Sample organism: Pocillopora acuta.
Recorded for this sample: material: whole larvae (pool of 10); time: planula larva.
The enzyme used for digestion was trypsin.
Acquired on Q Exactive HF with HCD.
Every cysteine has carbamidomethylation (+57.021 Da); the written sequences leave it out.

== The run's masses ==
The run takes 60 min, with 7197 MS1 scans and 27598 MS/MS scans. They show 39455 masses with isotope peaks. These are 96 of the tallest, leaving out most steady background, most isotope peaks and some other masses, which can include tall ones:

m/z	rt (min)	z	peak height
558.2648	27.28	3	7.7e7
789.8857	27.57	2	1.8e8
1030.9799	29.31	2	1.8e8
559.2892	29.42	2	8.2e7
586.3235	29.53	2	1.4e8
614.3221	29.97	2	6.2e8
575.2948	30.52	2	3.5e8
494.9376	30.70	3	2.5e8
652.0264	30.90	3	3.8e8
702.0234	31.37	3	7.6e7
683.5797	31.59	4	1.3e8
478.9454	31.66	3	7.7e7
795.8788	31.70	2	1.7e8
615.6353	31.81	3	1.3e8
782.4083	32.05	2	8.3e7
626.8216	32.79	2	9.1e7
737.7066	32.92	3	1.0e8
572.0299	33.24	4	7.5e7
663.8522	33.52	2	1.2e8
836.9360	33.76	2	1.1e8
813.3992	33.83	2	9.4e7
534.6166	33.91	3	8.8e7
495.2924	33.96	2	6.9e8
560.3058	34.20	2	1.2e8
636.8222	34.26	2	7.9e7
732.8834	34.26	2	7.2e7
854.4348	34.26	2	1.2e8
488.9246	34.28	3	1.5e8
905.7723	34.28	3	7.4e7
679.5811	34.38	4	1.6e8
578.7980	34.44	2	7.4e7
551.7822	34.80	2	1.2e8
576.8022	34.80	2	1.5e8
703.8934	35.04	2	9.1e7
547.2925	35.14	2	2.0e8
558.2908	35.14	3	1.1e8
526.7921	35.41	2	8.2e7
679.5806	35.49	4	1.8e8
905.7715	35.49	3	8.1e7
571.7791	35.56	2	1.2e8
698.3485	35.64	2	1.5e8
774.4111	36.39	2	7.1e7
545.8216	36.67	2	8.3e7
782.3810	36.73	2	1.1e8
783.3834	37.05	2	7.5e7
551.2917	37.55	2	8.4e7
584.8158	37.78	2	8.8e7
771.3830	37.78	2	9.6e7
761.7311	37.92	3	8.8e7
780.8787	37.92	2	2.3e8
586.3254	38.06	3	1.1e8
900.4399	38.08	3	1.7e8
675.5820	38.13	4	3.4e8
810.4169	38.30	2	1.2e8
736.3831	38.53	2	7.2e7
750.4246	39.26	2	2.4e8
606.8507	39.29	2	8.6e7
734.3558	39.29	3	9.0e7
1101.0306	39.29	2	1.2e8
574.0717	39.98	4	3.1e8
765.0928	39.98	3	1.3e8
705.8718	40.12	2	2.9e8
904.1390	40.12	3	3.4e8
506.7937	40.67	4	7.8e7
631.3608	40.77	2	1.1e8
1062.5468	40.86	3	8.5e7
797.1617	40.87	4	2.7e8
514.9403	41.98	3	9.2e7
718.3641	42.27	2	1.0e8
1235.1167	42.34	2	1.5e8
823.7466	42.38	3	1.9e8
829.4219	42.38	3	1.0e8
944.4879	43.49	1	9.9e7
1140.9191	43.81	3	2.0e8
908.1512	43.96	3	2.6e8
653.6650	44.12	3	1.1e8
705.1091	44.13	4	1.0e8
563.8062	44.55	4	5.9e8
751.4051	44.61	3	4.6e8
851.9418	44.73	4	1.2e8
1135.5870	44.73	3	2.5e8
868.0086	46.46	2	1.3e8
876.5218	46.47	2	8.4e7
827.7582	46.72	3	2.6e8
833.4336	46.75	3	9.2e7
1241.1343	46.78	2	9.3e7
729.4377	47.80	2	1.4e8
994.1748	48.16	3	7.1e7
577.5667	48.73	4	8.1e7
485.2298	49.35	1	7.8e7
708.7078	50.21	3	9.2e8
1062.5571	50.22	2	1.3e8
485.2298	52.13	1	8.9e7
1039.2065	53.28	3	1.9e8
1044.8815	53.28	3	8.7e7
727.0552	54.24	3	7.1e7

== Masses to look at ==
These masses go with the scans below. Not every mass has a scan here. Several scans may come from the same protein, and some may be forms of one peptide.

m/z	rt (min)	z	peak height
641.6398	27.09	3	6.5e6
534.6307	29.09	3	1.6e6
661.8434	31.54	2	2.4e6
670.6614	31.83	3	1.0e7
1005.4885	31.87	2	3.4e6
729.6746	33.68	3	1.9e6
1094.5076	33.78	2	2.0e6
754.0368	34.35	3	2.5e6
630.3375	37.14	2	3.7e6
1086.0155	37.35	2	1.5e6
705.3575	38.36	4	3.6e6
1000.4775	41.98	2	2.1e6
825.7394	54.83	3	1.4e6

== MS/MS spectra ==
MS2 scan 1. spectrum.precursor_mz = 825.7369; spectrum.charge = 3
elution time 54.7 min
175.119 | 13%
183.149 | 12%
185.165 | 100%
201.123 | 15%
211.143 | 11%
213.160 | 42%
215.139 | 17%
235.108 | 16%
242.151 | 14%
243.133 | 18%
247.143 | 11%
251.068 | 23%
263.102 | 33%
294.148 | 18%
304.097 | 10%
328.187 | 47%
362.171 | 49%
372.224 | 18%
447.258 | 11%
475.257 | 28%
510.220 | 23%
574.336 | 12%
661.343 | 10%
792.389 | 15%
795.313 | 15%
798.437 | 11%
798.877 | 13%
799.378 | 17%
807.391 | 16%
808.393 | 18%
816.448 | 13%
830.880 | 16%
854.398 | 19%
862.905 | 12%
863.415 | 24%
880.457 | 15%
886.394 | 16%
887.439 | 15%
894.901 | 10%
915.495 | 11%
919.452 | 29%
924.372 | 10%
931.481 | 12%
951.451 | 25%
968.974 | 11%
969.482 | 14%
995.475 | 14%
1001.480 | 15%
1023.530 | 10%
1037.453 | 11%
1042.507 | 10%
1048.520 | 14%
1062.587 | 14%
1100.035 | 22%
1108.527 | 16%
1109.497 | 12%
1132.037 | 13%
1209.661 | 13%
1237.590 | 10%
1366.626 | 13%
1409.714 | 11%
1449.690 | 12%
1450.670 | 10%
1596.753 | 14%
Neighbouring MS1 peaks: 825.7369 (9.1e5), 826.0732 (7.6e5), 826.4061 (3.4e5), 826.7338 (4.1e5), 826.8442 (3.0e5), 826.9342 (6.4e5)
Peak labels: y2 (294.148) | y4 (510.220) | y7 (880.457) | y8 (995.475) | y10 (1237.590) | y11 (1366.626) | y13^2+ (830.880) | y14^2+ (894.901) | y15^2+ (951.451) | y18^2+ (1132.037) | b2 (213.160) | b3 (328.187) | b4 (475.257) | y7-CH4SO (816.448) | y7-NH3 (863.415) | y13-CH4SO (1596.753) | y13-CH4SO^2+ (798.877) | y14-CH4SO^2+ (862.905) | y14-NH3^2+ (886.394) | y15-CH4SO^2+ (919.452) | y18-CH4SO^2+ (1100.035) | b7-NH3 (798.437) | a2 (185.165) | a4 (447.258) | internal-VDF (362.171) | y13-CH4SO^2+ iso1 (799.378)
Assignment: LVDFVIQFM[Oxidation]EEIDKEISEM[Oxidation]K (prob. 99%)
Protein: Actin-related protein 2/3 complex subunit 4 (pdam_00019777, A0A3M6T475, Pocillopora damicornis)

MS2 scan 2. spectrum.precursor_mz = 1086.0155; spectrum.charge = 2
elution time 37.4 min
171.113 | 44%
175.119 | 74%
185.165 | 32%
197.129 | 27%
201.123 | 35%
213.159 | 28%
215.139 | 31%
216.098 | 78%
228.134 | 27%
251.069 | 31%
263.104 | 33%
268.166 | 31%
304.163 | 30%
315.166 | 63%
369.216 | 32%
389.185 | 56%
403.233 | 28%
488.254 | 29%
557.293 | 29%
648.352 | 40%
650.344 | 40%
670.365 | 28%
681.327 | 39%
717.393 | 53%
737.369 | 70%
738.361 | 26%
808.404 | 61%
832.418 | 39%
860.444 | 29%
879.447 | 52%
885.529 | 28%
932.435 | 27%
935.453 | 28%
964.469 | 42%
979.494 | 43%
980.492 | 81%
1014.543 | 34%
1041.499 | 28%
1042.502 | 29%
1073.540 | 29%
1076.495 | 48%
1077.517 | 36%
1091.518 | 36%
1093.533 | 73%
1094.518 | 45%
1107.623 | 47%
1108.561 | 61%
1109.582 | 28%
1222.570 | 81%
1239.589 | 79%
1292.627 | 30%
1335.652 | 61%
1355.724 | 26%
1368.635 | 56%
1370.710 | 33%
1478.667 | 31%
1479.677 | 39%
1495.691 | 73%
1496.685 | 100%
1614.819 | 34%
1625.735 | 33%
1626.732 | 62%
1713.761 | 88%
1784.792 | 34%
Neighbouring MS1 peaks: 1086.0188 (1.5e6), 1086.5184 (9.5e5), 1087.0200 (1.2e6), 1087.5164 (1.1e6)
Peak labels: y1 (175.119) | y2 (304.163) | y3 (403.233) | y6 (717.393) | y7 (832.418) | y8 (979.494) | y9 (1093.533) | y10 (1222.570) | y11 (1335.652) | y12 (1495.691) | y13 (1626.732) | y14 (1713.761) | y15 (1784.792) | y9-NH3 (1076.495) | y12-NH3 (1478.667) | y18-H2O^2+ (1041.499) | b3-H2O (268.166) | b4-H2O (369.216) | internal-SQV (315.166) | y12-NH3 iso1 (1479.677) | y12 iso1 (1496.685)
Assignment: ATLTASMCLENFDSQVVER (prob. 90%)
Protein: Actin-related protein 2/3 complex subunit 4 (pdam_00019777, A0A3M6T475, Pocillopora damicornis)

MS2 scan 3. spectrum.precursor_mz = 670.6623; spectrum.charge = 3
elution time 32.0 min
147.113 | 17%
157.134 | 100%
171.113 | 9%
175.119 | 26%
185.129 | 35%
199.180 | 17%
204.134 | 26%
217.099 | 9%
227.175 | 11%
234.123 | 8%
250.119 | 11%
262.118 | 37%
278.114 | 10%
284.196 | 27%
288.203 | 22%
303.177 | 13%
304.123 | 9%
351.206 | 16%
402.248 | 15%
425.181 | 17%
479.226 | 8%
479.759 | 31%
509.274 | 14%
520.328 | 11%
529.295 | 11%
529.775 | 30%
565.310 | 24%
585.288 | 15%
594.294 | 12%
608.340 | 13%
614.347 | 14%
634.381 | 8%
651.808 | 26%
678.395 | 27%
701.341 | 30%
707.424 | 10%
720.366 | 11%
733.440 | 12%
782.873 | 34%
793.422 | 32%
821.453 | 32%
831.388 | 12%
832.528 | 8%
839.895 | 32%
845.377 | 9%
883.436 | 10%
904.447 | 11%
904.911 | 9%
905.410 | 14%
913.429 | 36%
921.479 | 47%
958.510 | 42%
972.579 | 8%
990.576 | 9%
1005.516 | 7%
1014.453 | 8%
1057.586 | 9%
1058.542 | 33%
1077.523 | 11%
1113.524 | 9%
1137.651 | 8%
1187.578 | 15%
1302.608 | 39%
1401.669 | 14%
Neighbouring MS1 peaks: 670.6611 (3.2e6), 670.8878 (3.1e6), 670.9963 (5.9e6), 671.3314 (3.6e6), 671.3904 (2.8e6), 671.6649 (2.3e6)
Peak labels: y1 (175.119) | y2 (303.177) | y3 (402.248) | y4 (565.310) | y5 (678.395) | y6 (793.422) | y7 (921.479) | y8 (1058.542) | y8^2+ (529.775) | y9 (1187.578) | y9^2+ (594.294) | y10 (1302.608) | y10^2+ (651.808) | y11 (1401.669) | y11^2+ (701.341) | y12^2+ (782.873) | y13^2+ (839.895) | y14^2+ (913.429) | b2 (185.129) | y7-NH3 (904.447) | y9-H2O^2+ (585.288) | y13-NH3^2+ (831.388) | y14-NH3^2+ (904.911) | a2 (157.134) | internal-FN-CO (234.123) | internal-NY-CO (250.119) | internal-FN (262.118) | internal-NY (278.114) | internal-FNY (425.181) | y14-NH3^2+ iso1 (905.410)
Assignment: AIFNYVDEHQDLYVQR (prob. 99%)
Protein: Peptidase M20 dimerisation domain-containing protein (PMEA_00025519, A0AAU9VWQ3, Pocillopora meandrina)
Looks chimeric with: LGLVHNVVSAFGK, charge 2, m/z 670.89; its peaks: y1 (147.113) | b2 (171.113) | y2 (204.134) | b3 (284.196) | y5 (509.274) | b5 (520.328) | y6 (608.340) | b7 (733.440) | y8 (821.453) | y9 (958.510) | b10 (990.576) | y10 (1057.586)

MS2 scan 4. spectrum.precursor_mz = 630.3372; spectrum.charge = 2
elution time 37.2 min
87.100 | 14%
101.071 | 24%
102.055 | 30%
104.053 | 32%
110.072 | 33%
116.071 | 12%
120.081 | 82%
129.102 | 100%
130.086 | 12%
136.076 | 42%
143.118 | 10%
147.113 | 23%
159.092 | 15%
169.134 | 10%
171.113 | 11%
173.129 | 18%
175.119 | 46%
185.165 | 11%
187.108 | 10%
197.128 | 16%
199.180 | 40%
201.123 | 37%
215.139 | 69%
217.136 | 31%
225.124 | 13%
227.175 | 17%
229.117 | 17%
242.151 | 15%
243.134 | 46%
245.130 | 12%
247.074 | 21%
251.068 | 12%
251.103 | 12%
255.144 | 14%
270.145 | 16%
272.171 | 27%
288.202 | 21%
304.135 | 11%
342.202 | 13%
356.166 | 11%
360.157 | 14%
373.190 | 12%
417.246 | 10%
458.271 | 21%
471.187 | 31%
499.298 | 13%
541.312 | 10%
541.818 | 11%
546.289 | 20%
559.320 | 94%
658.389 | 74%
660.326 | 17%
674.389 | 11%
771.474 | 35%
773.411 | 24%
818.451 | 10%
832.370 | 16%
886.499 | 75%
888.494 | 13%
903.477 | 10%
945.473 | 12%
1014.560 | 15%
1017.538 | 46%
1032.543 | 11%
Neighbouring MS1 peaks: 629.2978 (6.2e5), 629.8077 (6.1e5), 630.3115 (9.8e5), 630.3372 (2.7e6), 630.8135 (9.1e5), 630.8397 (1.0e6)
Peak labels: y1 (175.119) | y2 (272.171) | y4 (458.271) | y5 (559.320) | y6 (658.389) | y7 (771.474) | y8 (886.499) | y9 (1017.538) | b2 (243.134) | y2-NH3 (255.144) | y5-H2O (541.312) | b2-H2O (225.124) | b3-H2O (356.166) | b4-H2O (471.187) | a1 (102.055) | a2 (215.139) | internal-VP-CO (169.134) | internal-VT-CO (173.129) | internal-SV (187.108) | internal-VP (197.128) | internal-VT (201.123) | internal-LM-CO (217.136) | internal-DL (229.117) | internal-LM (245.130) | internal-MD (247.074) | internal-LMD (360.157) | M immonium (104.053)
Assignment: ELMDLVTSVPR (prob. 99%)
Protein: Eukaryotic translation initiation factor 3 subunit F (PMEA_00003557, A0AAU9XKA5, Pocillopora meandrina)

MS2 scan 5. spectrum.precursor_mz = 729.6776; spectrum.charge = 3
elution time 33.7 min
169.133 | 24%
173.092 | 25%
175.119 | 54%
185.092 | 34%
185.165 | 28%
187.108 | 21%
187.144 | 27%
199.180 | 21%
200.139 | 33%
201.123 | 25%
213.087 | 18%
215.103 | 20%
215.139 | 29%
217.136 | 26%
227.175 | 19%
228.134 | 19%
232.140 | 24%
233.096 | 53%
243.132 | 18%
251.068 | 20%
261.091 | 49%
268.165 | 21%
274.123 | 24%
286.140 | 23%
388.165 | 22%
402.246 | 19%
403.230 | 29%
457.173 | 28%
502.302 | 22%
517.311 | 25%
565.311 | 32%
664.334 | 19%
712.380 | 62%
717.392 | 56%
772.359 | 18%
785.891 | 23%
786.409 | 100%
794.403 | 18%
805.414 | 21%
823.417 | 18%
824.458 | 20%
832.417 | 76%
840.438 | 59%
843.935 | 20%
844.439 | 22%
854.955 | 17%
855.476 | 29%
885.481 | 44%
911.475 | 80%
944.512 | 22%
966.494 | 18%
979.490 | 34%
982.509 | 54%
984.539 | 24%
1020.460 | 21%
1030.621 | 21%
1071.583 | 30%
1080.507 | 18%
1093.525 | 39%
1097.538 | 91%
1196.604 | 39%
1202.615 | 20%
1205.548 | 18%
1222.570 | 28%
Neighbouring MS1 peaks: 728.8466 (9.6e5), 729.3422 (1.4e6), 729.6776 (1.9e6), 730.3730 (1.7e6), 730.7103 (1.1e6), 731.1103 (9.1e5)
Against scan 2, the neutral mass is about 15.99 Da heavier. The peaks in common include scan 2's y1, y3, y6, y7, y8, y9 and y10.
Peak labels: y1 (175.119) | y3 (403.230) | y4 (502.302) | y6 (717.392) | y7 (832.417) | y8 (979.490) | y9 (1093.525) | y10 (1222.570) | b2 (173.092) | y10-NH3 (1205.548) | b3-H2O (268.165)
Assignment: ATLTASM[Oxidation]CLENFDSQVVER (prob. 90%)
Protein: Actin-related protein 2/3 complex subunit 4 (pdam_00019777, A0A3M6T475, Pocillopora damicornis)
Looks chimeric with: AKIDMTDKLVSVVGPDSVVGR, charge 3, m/z 729.40; its peaks: b2 (200.139) | y2 (232.140) | y5 (517.311) | y8 (786.409) | y9 (885.481) | y11 (1071.583)

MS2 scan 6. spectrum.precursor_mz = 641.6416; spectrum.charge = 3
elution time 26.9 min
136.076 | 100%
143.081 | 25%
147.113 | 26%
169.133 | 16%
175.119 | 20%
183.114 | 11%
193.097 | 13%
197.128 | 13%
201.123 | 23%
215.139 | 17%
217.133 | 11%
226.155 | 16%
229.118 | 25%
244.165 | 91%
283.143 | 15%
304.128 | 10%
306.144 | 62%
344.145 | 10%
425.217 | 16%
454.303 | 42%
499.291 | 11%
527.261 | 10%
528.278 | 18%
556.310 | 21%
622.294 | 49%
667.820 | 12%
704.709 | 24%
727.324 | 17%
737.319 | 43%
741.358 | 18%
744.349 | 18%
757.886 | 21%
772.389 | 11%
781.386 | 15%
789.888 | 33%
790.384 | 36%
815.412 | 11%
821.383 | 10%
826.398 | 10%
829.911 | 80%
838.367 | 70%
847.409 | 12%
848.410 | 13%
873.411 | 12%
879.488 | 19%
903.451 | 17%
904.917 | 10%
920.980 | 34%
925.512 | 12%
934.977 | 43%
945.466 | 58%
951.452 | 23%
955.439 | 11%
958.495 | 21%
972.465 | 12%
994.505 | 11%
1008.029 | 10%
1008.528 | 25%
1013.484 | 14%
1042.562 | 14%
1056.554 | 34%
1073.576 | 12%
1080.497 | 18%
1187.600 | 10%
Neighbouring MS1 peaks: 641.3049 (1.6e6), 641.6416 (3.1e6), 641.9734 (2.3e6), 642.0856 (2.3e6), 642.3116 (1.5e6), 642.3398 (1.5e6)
Peak labels: y1 (175.119) | y4^2+ (283.143) | y5 (622.294) | y6 (737.319) | y7 (838.367) | y8 (951.452) | y9 (1080.497) | b7 (744.349) | b9 (972.465) | b7-NH3 (727.324) | b8-NH3 (826.398) | b9-NH3 (955.439)
Assignment: QGSKEDVVELTDGNFER (prob. 75%); alternatively another sequence or form (prob. 25%)

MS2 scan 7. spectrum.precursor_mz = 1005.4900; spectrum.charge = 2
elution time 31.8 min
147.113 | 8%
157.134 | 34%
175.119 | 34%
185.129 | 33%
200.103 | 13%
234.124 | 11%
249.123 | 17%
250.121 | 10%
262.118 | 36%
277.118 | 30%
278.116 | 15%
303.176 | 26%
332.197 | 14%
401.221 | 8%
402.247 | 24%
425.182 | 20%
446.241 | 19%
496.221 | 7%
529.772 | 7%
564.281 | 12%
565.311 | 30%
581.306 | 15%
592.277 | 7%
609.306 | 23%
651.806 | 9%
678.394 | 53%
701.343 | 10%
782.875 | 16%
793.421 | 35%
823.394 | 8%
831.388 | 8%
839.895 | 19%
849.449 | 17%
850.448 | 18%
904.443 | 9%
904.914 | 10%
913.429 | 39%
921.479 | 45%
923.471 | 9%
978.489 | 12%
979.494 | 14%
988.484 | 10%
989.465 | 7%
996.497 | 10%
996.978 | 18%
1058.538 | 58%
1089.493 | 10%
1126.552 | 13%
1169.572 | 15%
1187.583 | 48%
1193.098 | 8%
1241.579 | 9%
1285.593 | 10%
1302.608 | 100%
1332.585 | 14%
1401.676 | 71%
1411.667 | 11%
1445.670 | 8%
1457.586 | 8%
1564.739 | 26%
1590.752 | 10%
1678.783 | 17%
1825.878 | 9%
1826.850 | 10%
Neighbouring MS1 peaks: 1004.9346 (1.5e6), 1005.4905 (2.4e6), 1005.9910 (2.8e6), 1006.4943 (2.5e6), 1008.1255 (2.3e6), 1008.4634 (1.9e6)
The same neutral mass as scan 3, at another charge and at about the same time. The peaks in common include that scan's y9, y10, y10^2+, y11, y11^2+, y12^2+, y13^2+ and y14^2+.
Peak labels: y1 (175.119) | y2 (303.176) | y3 (402.247) | y4 (565.311) | y5 (678.394) | y6 (793.421) | y7 (921.479) | y8 (1058.538) | y8^2+ (529.772) | y9 (1187.583) | y10 (1302.608) | y10^2+ (651.806) | y11 (1401.676) | y11^2+ (701.343) | y12 (1564.739) | y12^2+ (782.875) | y13 (1678.783) | y13^2+ (839.895) | y14^2+ (913.429) | b2 (185.129) | b3 (332.197) | b4 (446.241) | b5 (609.306) | b7 (823.394) | b9 (1089.493) | b11 (1332.585) | b12 (1445.670) | y9-H2O (1169.572) | y10-NH3 (1285.593) | y13-NH3^2+ (831.388) | y14-NH3^2+ (904.914) | b5-NH3 (592.277) | a2 (157.134) | a5 (581.306) | precursor-NH3^2+ (996.978) | internal-FN-CO (234.124) | internal-NY-CO (250.121) | internal-FN (262.118) | internal-NY (278.116) | internal-FNY (425.182)
Assignment: AIFNYVDEHQDLYVQR (prob. 99%)
Protein: Peptidase M20 dimerisation domain-containing protein (PMEA_00025519, A0AAU9VWQ3, Pocillopora meandrina)

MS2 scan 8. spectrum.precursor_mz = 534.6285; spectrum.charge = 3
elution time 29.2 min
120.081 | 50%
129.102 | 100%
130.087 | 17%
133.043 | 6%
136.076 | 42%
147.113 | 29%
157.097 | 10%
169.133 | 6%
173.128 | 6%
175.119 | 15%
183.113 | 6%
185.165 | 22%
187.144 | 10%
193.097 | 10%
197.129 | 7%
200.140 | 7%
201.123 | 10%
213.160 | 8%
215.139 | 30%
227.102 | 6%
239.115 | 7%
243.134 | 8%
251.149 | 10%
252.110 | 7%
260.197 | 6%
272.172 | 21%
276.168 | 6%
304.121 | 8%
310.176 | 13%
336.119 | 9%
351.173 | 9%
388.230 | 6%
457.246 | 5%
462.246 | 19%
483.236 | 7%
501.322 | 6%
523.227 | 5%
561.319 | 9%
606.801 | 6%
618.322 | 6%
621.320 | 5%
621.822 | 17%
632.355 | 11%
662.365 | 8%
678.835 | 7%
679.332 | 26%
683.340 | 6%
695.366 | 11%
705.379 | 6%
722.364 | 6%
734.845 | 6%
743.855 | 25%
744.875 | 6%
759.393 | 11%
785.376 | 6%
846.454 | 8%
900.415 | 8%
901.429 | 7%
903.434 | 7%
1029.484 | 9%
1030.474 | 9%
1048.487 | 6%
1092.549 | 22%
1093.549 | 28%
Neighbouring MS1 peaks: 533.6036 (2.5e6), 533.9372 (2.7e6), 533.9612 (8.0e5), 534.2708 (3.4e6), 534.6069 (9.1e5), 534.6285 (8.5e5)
Peak labels: y1 (147.113) | y2 (260.197) | y12^2+ (695.366) | b2 (213.160) | y1-H2O (129.102) | y1-NH3 (130.087) | b4-H2O (457.246) | a2 (185.165) | F immonium (120.081)
Assignment: IVFDSPVKTEPELK (prob. 90%)
Protein: Orn/DAP/Arg decarboxylase 2 N-terminal domain-containing protein (pdam_00004637, A0A3M6UC58, Pocillopora damicornis)

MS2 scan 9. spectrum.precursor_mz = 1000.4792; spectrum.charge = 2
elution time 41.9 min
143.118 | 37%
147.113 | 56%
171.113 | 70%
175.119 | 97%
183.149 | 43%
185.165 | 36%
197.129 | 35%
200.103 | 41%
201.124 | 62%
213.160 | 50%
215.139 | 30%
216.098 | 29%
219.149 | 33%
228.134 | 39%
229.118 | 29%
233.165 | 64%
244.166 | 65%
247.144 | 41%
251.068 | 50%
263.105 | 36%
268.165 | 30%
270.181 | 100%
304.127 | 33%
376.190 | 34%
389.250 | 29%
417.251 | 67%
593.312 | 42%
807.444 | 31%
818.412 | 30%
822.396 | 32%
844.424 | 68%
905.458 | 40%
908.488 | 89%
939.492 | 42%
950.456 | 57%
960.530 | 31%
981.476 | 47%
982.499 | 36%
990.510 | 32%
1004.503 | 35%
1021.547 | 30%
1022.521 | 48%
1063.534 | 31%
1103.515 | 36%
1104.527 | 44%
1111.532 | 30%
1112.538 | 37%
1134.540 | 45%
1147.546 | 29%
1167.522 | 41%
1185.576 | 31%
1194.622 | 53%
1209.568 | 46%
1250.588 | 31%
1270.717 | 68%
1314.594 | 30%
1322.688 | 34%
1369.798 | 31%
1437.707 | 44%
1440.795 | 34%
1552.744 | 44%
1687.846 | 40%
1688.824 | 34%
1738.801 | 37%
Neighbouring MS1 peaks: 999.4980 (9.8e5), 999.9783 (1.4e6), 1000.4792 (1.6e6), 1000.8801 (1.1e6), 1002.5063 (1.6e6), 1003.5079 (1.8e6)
Peak labels: no assignments
Assignment: none found

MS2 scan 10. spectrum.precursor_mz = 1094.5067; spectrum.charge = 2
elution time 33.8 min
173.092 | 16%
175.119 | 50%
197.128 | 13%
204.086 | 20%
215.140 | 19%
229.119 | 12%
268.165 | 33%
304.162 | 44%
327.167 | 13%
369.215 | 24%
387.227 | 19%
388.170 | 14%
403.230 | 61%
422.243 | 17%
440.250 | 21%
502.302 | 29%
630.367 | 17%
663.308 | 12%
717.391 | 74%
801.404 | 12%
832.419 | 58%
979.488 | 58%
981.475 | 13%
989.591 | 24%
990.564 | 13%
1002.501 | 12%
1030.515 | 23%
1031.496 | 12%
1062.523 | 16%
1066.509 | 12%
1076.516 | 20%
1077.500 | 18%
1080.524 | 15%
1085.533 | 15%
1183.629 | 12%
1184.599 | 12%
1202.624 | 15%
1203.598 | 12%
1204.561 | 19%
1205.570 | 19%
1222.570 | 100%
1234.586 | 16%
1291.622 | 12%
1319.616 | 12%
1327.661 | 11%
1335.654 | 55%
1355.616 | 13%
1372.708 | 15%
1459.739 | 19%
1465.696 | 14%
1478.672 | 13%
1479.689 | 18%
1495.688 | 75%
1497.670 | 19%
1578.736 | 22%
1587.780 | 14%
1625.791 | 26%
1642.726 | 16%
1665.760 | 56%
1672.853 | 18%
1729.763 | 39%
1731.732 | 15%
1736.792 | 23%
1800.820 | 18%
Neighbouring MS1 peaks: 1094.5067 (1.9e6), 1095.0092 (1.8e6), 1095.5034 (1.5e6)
Peak labels: y1 (175.119) | y2 (304.162) | y3 (403.230) | y4 (502.302) | y5 (630.367) | y6 (717.391) | y7 (832.419) | y8 (979.488) | y10 (1222.570) | y11 (1335.654) | y12 (1495.688) | y13 (1642.726) | y14 (1729.763) | y15 (1800.820) | b2 (173.092) | b4 (387.227) | b12 (1355.616) | y9-NH3 (1076.516) | y10-H2O (1204.561) | y12-NH3 (1478.672) | y13-CH4SO (1578.736) | y14-CH4SO (1665.760) | y15-CH4SO (1736.792) | b3-H2O (268.165) | b4-H2O (369.215) | b5-H2O (440.250) | internal-TL-H2O (197.128) | internal-TL (215.140) | internal-VE (229.119) | y10-H2O iso1 (1205.570)
Assignment: ATLTASM[Oxidation]CLENFDSQVVER via the M+1 peak (prob. 99%)
Protein: Actin-related protein 2/3 complex subunit 4 (pdam_00019777, A0A3M6T475, Pocillopora damicornis)

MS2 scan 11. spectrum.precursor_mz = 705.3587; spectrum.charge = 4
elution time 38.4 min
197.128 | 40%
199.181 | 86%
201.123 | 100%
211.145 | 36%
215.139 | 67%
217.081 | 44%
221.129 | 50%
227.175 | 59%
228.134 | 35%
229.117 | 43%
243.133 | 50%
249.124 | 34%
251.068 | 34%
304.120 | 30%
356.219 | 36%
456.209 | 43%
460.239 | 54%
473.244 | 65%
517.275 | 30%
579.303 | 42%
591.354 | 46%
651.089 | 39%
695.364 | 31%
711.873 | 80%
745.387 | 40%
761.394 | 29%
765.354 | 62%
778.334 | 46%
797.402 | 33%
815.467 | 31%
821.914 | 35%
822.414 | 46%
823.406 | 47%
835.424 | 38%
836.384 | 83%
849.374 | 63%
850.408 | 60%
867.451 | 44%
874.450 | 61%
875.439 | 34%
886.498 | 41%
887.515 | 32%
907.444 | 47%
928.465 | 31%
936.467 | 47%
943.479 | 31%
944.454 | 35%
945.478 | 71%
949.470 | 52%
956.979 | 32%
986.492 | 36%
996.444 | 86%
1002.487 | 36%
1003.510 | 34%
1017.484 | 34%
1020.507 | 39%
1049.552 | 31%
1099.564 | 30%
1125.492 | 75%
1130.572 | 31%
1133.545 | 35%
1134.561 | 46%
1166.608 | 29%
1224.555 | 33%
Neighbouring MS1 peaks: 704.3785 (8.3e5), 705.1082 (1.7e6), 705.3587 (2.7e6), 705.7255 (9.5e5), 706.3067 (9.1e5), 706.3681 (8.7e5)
Peak labels: no assignments
Assignment: no reliable match

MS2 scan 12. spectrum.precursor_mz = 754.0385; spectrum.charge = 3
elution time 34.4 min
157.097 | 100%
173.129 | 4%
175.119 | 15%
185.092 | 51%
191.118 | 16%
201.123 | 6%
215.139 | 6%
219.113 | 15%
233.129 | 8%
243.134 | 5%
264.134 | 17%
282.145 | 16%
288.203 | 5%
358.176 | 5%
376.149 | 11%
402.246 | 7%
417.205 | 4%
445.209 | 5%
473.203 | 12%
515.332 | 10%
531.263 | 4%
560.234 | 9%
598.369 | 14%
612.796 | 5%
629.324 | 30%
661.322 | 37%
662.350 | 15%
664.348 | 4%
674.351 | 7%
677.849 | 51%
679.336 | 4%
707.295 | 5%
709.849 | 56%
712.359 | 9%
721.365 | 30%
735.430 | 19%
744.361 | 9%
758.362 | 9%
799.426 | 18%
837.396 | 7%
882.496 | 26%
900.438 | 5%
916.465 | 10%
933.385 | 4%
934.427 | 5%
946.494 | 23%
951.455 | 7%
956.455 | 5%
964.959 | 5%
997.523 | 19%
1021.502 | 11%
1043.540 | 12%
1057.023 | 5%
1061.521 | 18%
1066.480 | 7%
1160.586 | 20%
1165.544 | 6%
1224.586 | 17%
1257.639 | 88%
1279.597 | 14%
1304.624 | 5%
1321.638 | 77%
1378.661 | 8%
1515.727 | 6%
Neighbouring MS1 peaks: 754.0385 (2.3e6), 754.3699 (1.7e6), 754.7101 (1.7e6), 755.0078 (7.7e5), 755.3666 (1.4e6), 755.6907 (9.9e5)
Peak labels: y1 (175.119) | y5 (674.351) | y7 (951.455) | y8 (1066.480) | y9 (1165.544) | y10 (1279.597) | y11 (1378.661) | y12 (1515.727) | y12^2+ (758.362) | y15^2+ (900.438) | y16^2+ (964.959) | y17^2+ (1021.502) | y18^2+ (1057.023) | b2 (219.113) | b13^2+ (712.359) | y7-NH3 (934.427) | y16-NH3^2+ (956.455) | a2 (191.118)
Assignment: FALENGIHVNVDNYQELER (prob. 99%)
Protein: Orn/DAP/Arg decarboxylase 2 N-terminal domain-containing protein (pdam_00004637, A0A3M6UC58, Pocillopora damicornis)

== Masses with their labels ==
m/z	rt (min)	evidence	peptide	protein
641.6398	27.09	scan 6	QGSKEDVVELTDGNFER (uncertain)	-
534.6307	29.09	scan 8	IVFDSPVKTEPELK	Orn/DAP/Arg decarboxylase 2 N-terminal domain-containing protein (A0A3M6UC58)
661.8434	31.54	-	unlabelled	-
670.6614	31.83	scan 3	AIFNYVDEHQDLYVQR	Peptidase M20 dimerisation domain-containing protein (A0AAU9VWQ3)
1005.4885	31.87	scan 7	AIFNYVDEHQDLYVQR	Peptidase M20 dimerisation domain-containing protein (A0AAU9VWQ3)
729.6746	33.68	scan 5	ATLTASM[Oxidation]CLENFDSQVVER	Actin-related protein 2/3 complex subunit 4 (A0A3M6T475)
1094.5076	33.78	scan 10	ATLTASM[Oxidation]CLENFDSQVVER via the M+1 peak	Actin-related protein 2/3 complex subunit 4 (A0A3M6T475)
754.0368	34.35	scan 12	FALENGIHVNVDNYQELER	Orn/DAP/Arg decarboxylase 2 N-terminal domain-containing protein (A0A3M6UC58)
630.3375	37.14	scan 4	ELMDLVTSVPR	Eukaryotic translation initiation factor 3 subunit F (A0AAU9XKA5)
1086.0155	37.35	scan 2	ATLTASMCLENFDSQVVER	Actin-related protein 2/3 complex subunit 4 (A0A3M6T475)
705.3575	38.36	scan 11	unlabelled	-
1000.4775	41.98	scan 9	unlabelled	-
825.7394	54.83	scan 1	LVDFVIQFM[Oxidation]EEIDKEISEM[Oxidation]K	Actin-related protein 2/3 complex subunit 4 (A0A3M6T475)

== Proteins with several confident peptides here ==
- Scans 1, 2, 5 and 10: 2 peptides of Actin-related protein 2/3 complex subunit 4 (pdam_00019777, A0A3M6T475, Pocillopora damicornis). These scans cover residues 14-32 and 131-150 of its 168 residues.
- Scans 8 and 12: 2 peptides of Orn/DAP/Arg decarboxylase 2 N-terminal domain-containing protein (pdam_00004637, A0A3M6UC58, Pocillopora damicornis). These scans cover residues 93-125 of its 412 residues.